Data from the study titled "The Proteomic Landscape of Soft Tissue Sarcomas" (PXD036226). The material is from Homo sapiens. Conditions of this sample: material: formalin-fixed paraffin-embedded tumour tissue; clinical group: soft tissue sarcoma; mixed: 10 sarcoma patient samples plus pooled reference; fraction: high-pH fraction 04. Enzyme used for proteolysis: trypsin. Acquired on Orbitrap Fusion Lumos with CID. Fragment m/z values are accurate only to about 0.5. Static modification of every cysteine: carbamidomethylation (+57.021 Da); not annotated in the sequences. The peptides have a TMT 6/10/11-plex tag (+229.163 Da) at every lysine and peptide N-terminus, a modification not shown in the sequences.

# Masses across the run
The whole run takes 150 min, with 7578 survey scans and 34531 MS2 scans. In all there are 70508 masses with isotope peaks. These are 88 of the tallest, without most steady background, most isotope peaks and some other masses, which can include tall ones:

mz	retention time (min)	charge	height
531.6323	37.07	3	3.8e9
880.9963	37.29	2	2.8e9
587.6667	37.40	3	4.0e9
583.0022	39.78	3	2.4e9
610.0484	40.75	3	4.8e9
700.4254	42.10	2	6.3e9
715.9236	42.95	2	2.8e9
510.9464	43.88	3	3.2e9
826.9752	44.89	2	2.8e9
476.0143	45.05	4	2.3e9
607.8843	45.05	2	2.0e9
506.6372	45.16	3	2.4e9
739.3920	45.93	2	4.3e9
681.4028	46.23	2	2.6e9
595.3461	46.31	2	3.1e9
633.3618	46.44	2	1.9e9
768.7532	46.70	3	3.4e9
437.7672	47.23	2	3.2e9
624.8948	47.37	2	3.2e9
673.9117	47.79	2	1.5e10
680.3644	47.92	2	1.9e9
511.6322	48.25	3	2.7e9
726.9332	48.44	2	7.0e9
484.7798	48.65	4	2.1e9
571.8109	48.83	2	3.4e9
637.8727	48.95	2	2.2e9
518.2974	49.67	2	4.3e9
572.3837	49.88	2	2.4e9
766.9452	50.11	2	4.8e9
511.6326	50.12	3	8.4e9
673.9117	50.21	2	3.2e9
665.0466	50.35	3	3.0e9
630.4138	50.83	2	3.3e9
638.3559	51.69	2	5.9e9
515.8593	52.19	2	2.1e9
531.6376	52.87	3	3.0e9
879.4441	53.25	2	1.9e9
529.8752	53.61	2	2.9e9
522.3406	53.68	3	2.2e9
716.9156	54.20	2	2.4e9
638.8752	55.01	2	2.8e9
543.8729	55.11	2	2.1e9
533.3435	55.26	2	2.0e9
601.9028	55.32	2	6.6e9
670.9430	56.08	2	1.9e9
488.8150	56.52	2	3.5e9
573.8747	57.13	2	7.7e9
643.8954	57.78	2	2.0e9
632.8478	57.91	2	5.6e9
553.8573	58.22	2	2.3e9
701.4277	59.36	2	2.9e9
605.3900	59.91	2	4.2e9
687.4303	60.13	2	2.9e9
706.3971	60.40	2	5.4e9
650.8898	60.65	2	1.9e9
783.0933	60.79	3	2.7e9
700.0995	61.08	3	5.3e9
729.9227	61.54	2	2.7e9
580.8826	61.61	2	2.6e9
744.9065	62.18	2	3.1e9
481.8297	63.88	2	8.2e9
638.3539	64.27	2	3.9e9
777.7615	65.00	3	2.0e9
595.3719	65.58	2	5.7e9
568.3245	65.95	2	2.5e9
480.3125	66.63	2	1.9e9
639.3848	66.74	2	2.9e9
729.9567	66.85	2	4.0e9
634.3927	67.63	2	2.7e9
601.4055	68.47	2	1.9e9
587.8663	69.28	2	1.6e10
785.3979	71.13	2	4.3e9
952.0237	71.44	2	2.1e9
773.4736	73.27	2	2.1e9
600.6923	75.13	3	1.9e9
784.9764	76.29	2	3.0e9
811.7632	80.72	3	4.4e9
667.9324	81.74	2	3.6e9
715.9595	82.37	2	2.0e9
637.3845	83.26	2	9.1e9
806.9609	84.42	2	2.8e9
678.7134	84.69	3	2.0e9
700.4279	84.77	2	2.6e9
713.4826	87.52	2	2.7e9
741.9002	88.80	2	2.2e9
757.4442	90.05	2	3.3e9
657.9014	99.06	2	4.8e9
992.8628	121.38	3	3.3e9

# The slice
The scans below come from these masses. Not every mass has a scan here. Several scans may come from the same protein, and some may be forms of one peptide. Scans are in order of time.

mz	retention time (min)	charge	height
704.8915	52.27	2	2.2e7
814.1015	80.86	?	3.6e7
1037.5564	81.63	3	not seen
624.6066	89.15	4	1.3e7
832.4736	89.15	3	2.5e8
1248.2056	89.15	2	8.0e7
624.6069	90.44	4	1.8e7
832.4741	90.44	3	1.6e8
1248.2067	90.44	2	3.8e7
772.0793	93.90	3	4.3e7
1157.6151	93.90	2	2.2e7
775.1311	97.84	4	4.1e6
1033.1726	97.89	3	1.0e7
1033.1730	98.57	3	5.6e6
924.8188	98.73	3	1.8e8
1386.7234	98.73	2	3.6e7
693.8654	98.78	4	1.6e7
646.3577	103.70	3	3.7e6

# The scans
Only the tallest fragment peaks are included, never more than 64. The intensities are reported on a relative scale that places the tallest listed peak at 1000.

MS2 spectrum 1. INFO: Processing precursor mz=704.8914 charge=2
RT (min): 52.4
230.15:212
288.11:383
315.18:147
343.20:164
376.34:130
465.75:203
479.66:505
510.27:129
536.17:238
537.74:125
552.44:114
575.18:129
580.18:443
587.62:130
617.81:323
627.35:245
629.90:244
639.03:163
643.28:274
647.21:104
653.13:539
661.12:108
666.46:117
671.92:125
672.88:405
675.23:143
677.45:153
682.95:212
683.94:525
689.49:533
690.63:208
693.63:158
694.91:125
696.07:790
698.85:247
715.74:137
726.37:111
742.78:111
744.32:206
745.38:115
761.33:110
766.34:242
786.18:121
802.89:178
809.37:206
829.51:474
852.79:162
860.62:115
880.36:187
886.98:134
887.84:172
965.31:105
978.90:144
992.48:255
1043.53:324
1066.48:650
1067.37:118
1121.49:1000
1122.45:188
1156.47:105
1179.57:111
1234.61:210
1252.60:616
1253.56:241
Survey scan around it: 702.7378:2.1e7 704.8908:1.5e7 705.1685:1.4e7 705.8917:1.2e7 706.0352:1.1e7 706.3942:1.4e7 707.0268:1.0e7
Suggested sequence: ITAQGQ[Deamidated]YELR [almost certain]
From: Tenascin (TNC, P24821)
Explained peaks: b8 1121.49, p-H2O++ 696.07, y9 1066.48, b6 829.51, y4 580.18, y2 288.11, b4 643.28, b7 992.48, y6 766.34, b9 1234.61, b8 13C 1122.45, b1 343.20, a1 315.18, y9 13C 1067.37, y8 965.31

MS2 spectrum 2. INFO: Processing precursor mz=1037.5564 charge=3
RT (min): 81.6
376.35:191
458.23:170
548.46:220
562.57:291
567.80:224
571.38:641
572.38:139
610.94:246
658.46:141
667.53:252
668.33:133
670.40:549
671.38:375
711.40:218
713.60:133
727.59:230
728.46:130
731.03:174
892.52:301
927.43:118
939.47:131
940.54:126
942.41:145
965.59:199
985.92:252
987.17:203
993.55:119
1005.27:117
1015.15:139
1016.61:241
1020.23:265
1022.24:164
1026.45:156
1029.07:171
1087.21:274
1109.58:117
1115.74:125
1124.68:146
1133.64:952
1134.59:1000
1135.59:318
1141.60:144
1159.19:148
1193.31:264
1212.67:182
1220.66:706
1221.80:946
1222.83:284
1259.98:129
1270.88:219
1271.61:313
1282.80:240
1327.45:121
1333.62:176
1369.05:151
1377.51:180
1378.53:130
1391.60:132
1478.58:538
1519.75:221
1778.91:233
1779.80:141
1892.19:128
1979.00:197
Suggested sequence: EVIVGPDTTSYSLADLSPSTHYTAK [almost certain]
From: Tenascin (TNC, P24821)
Explained peaks: y8 1133.64, y9 1220.66, b3 571.38, b4 670.40, y10++ 667.53, y16++ 985.92, y9++ 610.94, b5 727.59, y12 1519.75, y3 548.46, y22++ 1270.88, y4 711.40, y1 376.35, y10 1333.62, b12-H2O++ 731.03, b18-H2O++ 1029.07, b2 458.23, y15++ 942.41, b9 1141.60, b3 13C 572.38, b11 1391.60, b7 939.47, b5 13C 728.46, y23++ 1327.45

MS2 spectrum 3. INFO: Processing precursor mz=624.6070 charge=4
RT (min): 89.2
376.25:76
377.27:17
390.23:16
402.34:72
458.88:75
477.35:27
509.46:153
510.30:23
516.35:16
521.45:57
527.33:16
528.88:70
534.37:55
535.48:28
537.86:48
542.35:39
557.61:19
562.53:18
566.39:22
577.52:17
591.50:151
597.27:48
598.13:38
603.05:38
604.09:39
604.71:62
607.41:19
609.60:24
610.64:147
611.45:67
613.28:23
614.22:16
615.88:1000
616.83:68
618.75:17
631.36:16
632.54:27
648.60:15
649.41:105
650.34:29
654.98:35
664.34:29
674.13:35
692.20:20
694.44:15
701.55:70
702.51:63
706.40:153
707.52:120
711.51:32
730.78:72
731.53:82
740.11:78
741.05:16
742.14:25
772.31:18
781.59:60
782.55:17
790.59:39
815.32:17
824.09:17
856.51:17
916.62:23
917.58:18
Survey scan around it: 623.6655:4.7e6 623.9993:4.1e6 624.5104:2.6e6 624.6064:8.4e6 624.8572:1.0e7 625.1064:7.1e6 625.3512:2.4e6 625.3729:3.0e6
Suggested sequence: ITYVPITGGTPSMVTVDGTK [almost certain]
From: Tenascin (TNC, P24821)
Explained peaks: b7++ 509.46, b4 706.40, y4 649.41, y1 376.25, y3 534.37, y14++ 790.59, y12++ 711.51, y4 13C 650.34, y2 477.35, b6 916.62, y1 13C 377.27

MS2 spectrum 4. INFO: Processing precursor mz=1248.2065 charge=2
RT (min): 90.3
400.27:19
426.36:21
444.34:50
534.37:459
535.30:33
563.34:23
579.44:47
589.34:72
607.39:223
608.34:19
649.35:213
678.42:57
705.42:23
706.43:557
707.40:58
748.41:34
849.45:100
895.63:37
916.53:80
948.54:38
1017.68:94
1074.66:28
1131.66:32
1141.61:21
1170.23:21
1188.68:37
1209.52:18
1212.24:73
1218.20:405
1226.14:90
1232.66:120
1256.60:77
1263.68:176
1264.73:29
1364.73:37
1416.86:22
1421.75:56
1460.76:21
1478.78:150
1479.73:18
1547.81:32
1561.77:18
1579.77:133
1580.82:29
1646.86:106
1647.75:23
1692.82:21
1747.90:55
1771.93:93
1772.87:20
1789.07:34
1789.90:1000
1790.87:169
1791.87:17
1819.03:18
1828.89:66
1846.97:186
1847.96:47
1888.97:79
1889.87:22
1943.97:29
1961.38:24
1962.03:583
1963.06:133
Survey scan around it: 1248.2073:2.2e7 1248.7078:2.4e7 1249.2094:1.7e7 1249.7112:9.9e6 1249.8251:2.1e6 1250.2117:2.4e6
Same neutral mass as scan 3, at another charge. Recurring here: scan 3's b4, b6, y3 and y4.
Suggested sequence: ITYVPITGGTPSMVTVDGTK [almost certain]
From: Tenascin (TNC, P24821)
Explained peaks: y16 1789.90, b17 1962.03, b4 706.43, y3 534.37, b3 607.39, y4 649.35, b16 1846.97, y10 1263.68, y16 13C 1790.87, y13 1478.78, b17 13C 1963.06, y14 1579.77, b10 1232.66, b14 1646.86, y6 849.45, b7 1017.68, y16-H2O 1771.93, b6 916.53, y17 1888.97, b3-H2O 589.34, b16-H2O 1828.89, b4 13C 707.40, a4 678.42, y12 1421.75, b15 1747.90, b2 444.34, a3 579.44, b16 13C 1847.96, y7 948.54, y11 1364.73, y16++ 895.63, y5 748.41, y3 13C 535.30, b9 1131.66, b13 1547.81, y10 13C 1264.73, b17-H2O 1943.97, y14 13C 1580.82, b8 1074.66, b14 13C 1647.75, y17 13C 1889.87, b12 1416.86, y15 1692.82, b2-H2O 426.36, y13-H2O 1460.76, b3 13C 608.34, y14-H2O 1561.77, a16 1819.03, y13 13C 1479.73

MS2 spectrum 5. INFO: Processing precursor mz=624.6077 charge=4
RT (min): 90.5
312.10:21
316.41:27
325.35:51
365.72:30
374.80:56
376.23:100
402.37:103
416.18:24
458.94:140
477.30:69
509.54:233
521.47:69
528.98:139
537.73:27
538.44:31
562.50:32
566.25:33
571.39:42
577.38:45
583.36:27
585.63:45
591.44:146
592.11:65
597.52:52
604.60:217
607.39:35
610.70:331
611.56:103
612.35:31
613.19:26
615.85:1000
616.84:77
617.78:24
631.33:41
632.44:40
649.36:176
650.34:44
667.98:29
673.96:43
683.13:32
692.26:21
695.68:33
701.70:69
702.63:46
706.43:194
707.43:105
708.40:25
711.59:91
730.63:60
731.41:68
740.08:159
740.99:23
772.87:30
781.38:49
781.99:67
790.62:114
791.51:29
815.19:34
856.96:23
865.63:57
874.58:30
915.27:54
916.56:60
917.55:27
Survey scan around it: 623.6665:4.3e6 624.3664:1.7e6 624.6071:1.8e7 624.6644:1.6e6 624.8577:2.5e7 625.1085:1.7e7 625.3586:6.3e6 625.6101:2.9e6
Same precursor as scan 3. Recurring here: scan 3's b4, b6, b7++, y1, y2, y4, y12++ and y14++.
Suggested sequence: ITYVPITGGTPSMVTVDGTK [almost certain]
From: Tenascin (TNC, P24821)
Explained peaks: b7++ 509.54, b4 706.43, y4 649.36, y13++ 740.08, b6++ 458.94, y14++ 790.62, b4 13C 707.43, b5++ 402.37, y1 376.23, y12++ 711.59, y2 477.30, b6 916.56, y4 13C 650.34, y4-H2O 631.33, b3 607.39, b6 13C 917.55

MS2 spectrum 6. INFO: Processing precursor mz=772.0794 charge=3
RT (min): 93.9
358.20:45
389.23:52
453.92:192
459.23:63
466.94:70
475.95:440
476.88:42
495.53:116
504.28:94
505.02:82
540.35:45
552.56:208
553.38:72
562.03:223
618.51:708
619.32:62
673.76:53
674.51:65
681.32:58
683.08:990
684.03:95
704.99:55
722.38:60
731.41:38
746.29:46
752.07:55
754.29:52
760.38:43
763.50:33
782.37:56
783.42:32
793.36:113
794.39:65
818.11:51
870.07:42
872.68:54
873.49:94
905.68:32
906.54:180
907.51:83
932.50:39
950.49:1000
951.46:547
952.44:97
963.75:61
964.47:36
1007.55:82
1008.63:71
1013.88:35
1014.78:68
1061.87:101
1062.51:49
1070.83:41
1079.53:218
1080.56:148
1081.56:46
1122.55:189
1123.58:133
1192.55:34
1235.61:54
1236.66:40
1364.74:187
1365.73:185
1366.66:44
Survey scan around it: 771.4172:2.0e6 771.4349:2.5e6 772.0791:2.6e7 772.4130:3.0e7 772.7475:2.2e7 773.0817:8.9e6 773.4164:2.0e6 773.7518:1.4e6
Suggested sequence: TVEYALTDLEPATEYTLR [almost certain]
From: Tenascin (TNC, P24821)
Explained peaks: y8 950.49, b10++ 683.08, b9++ 618.51, y8 13C 951.46, y8++ 475.95, b8++ 562.03, y9 1079.53, b6++ 453.92, b8 1122.55, b10 1364.74, b10 13C 1365.73, b6 906.54, y9 13C 1080.56, b8 13C 1123.58, b5 793.36, b7++ 504.28, b6 13C 907.51, b7 1007.55, b5 13C 794.39, b4 722.38, y5 681.32, y6 782.37, y12++ 704.99, b9 1235.61, y3 389.23, y9++ 540.35, b9 13C 1236.66, y8-H2O 932.50, b11++ 731.41, y10 1192.55, y6 13C 783.42

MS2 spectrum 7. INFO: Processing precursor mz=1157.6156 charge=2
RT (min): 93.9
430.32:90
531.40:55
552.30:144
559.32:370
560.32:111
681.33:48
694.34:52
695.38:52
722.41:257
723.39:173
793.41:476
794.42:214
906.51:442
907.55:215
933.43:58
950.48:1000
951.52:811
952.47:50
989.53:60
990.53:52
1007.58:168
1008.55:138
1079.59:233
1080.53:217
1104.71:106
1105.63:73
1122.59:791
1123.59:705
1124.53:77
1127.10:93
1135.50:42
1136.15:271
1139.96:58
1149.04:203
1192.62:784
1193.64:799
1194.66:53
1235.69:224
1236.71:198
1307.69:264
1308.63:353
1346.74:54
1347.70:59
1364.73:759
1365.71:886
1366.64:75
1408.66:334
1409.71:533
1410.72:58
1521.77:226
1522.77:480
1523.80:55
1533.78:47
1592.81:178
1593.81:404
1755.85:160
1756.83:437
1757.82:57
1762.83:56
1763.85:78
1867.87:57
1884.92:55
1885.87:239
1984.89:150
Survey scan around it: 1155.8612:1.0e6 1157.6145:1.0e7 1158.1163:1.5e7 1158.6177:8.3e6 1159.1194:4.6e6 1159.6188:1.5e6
The same neutral mass as scan 6, at another charge and at about the same time. Shared peaks include that scan's b7, b8, b9, b10, y5, y8, y9 and y10.
Suggested sequence: TVEYALTDLEPATEYTLR [almost certain]
From: Tenascin (TNC, P24821)
Explained peaks: y8 950.48, b8 1122.59, y10 1192.62, b10 1364.73, b8 13C 1123.59, b5 793.41, b6 906.51, b3 559.32, y12 1408.66, y11 1307.69, b4 722.41, y9 1079.59, y13 1521.77, b9 1235.69, b6 13C 907.55, b5 13C 794.42, b9 13C 1236.71, y14 1592.81, b7 1007.58, y15 1755.85, y4 552.30, b3 13C 560.32, b8-H2O 1104.71, b2 430.32, b8-H2O 13C 1105.63, b7-H2O 989.53, b10-NH3 1347.70, y8-NH3 933.43, y16-NH3 1867.87, b14 1762.83, y16 1884.92, b10-H2O 1346.74, a4 694.34, y5 681.33

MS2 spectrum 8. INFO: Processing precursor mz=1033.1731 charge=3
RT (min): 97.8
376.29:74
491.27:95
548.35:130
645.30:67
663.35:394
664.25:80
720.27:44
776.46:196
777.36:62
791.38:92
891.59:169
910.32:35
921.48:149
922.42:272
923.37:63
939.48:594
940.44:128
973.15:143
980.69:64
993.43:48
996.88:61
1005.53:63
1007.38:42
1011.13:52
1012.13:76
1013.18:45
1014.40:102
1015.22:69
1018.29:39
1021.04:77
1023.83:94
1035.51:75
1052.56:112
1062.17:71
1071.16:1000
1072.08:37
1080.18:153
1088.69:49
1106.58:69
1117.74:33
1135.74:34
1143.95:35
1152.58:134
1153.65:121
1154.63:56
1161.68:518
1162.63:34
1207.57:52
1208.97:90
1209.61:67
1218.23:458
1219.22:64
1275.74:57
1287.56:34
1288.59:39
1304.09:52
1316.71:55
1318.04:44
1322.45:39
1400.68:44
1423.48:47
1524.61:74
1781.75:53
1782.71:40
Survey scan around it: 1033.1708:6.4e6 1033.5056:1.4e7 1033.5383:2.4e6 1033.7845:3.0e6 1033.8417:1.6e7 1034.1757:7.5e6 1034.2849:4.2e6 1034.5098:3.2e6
Suggested sequence: DCSQAMLN[Deamidated]GDTTSGLYTIYLN[Deamidated]GDK [highly likely]
From: Tenascin (TNC, P24821)
Explained peaks: b18-H2O++ 1071.16, y6 939.48, b19++ 1161.68, b20++ 1218.23, y4 663.35, b6 922.42, y5 776.46, b15++ 891.59, b18++ 1080.18, y6-H2O 921.48, b16++ 973.15, b19-H2O++ 1152.58, y3 548.35, y6 13C 940.44, y8 1153.65, y7 1052.56, b17-H2O++ 1014.40, y2 491.27, b17++ or y17-NH3++ 1023.83, b5 791.38, b20-H2O++ 1208.97, y4 13C 664.25, b7 1035.51, b12 1524.61, y1 376.29, y4-H2O 645.30, b6 13C 923.37, y5 13C 777.36, b21++ 1275.74, y8 13C 1154.63, y9 1316.71, b15 1781.75, b22++ 1304.09, b9 1207.57, y18++ 1088.69, b11 1423.48, b4 720.27, b15 13C 1782.71, b10 1322.45, y8-H2O 1135.74

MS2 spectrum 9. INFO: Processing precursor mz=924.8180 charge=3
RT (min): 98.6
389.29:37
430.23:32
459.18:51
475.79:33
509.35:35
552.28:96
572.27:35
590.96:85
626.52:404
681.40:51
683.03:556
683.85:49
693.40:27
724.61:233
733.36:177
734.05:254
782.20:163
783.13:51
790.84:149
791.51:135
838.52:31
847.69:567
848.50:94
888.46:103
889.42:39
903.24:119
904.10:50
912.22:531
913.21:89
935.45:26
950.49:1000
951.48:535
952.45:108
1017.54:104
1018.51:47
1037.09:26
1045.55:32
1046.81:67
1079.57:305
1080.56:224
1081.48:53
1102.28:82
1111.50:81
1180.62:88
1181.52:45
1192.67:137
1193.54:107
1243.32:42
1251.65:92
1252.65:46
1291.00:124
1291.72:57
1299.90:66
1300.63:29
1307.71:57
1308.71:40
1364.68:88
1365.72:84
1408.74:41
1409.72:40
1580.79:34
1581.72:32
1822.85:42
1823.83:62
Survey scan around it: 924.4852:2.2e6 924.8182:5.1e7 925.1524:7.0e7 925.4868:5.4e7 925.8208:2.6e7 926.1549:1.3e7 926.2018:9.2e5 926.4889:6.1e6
Against scan 7, the neutral mass is about 458.22 Da heavier. Recurring here: that scan's b2, y4, y5, y8, y9, y11 and y12. Moved by the same mass: scan 7's b3 to 1017.54 (b8 here), b4 to 1180.62 (b9 here), b5 to 1251.65 (b10 here), b6 to 1364.68 (b11 here), b8 to 1580.79 (b13 here).
Suggested sequence: TVSGNTVEYALTDLEPATEYTLR [almost certain]
From: Tenascin (TNC, P24821)
Explained peaks: y8 950.49, b14++ 847.69, b11++ 683.03, y8 13C 951.48, b15++ 912.22, b10++ 626.52, y9 1079.57, b12-H2O++ 724.61, y9 13C 1080.56, b12++ 733.36, b13-H2O++ or y6 782.20, b13++ 790.84, y10 or b20++ 1192.67, b15-H2O++ 903.24, b8 1017.54, b7 888.46, y4 552.28, b10 1251.65, b11 1364.68, b9 1180.62, b9++ 590.96, b11 13C 1365.72, b19-H2O++ 1102.28, b19++ 1111.50, b18++ 1046.81, b22++ 1299.90, y11 1307.71, y5 681.40, b8 13C 1018.51, b10 13C 1252.65, b9 13C 1181.52, b15 1822.85, b21++ 1243.32, y12 1408.74, y12 13C 1409.72, y11 13C 1308.71, b7 13C 889.42, y3 389.29, b13 1580.79, y8++ 475.79, b2 430.23, b13 13C 1581.72, b14-H2O++ 838.52

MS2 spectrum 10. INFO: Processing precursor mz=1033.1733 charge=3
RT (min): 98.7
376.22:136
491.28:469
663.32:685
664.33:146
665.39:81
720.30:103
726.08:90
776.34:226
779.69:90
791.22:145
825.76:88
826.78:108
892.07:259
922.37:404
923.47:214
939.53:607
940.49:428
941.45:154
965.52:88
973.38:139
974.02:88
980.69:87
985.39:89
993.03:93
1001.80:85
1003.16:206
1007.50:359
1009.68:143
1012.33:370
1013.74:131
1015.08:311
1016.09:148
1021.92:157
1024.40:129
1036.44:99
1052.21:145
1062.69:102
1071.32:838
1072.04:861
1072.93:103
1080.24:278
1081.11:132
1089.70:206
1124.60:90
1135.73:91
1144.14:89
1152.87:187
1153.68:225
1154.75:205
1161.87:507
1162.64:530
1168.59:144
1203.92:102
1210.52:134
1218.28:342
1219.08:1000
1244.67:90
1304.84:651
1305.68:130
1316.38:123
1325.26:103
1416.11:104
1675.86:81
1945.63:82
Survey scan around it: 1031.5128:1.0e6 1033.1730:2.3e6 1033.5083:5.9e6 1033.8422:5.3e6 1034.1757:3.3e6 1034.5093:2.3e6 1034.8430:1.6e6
Same precursor as scan 8. The peaks in common include scan 8's b19++, b20++, y1, y2, y4, y5, y6 and y8.
Suggested sequence: DCSQAMLN[Deamidated]GDTTSGLYTIYLN[Deamidated]GDK [more likely than not]
From: Tenascin (TNC, P24821), if the peptide is right
Explained peaks: y4 663.32, y6 939.53, b19++ 1161.87, y2 491.28, y6 13C 940.49, b6 922.37, a7 1007.50, b20++ 1218.28, b18++ or y18-NH3++ 1080.24, y5 776.34, y8 1153.68, b6 13C 923.47, y8 13C 1154.75, y4 13C 664.33, b5 791.22, b16++ 973.38, y1 376.22, b4 720.30, y21-H2O++ 1244.67, y16-H2O++ 965.52, b14-H2O++ 825.76

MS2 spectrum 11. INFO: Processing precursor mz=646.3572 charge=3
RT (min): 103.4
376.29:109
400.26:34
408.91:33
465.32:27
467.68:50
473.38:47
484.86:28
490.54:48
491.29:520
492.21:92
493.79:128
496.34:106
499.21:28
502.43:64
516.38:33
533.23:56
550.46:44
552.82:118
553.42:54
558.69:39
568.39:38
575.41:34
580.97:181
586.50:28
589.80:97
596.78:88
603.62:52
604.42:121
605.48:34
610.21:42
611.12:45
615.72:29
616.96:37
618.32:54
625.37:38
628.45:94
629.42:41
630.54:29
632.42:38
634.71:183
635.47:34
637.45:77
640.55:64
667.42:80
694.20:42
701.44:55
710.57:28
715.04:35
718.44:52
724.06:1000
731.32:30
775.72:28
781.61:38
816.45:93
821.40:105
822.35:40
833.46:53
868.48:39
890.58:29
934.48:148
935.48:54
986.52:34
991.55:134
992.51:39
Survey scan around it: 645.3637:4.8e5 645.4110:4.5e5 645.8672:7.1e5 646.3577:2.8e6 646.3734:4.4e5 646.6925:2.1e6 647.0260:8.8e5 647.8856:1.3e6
Suggested sequence: EEFWLGLDNLN[Deamidated]K [almost certain]
From: Tenascin (TNC, P24821)
Explained peaks: b10++ 724.06, y2 491.29, b5 934.48, b6 991.55, y3 604.42, b7++ 552.82, y1 376.29, b6++ 496.34, b4 821.40, y5-NH3 816.45, y2 13C 492.21, y7++ 502.43, y4-NH3 701.44, b5 13C 935.48, y5 833.46, y4 718.44, b4 13C 822.35, b6 13C 992.51, y3 13C 605.48

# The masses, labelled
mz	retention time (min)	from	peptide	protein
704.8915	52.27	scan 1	ITAQGQ[Deamidated]YELR	TNC
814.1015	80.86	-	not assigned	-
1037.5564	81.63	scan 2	EVIVGPDTTSYSLADLSPSTHYTAK	TNC
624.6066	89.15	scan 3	ITYVPITGGTPSMVTVDGTK	TNC
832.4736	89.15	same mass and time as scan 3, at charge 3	ITYVPITGGTPSMVTVDGTK	TNC
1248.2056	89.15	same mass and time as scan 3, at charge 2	ITYVPITGGTPSMVTVDGTK	TNC
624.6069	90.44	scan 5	ITYVPITGGTPSMVTVDGTK	TNC
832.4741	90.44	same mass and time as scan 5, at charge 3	ITYVPITGGTPSMVTVDGTK	TNC
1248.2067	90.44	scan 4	ITYVPITGGTPSMVTVDGTK	TNC
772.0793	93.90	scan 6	TVEYALTDLEPATEYTLR	TNC
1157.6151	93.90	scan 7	TVEYALTDLEPATEYTLR	TNC
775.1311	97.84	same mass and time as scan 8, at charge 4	DCSQAMLN[Deamidated]GDTTSGLYTIYLN[Deamidated]GDK	TNC
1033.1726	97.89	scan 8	DCSQAMLN[Deamidated]GDTTSGLYTIYLN[Deamidated]GDK	TNC
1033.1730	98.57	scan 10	DCSQAMLN[Deamidated]GDTTSGLYTIYLN[Deamidated]GDK (uncertain)	TNC, if the peptide is right
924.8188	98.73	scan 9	TVSGNTVEYALTDLEPATEYTLR	TNC
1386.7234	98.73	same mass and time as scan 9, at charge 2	TVSGNTVEYALTDLEPATEYTLR	TNC
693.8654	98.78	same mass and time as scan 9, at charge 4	TVSGNTVEYALTDLEPATEYTLR	TNC
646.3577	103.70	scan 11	EEFWLGLDNLN[Deamidated]K	TNC

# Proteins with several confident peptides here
- Scans 1, 2, 3, 4, 5, 6, 7, 8, 9 and 11: 7 peptides of Tenascin (TNC, P24821). These scans cover residues 1742-1761, 1844-1866, 1930-1954, 1983-2006 and 2052-2073 of its 2201 residues. Scan 10 may belong here too.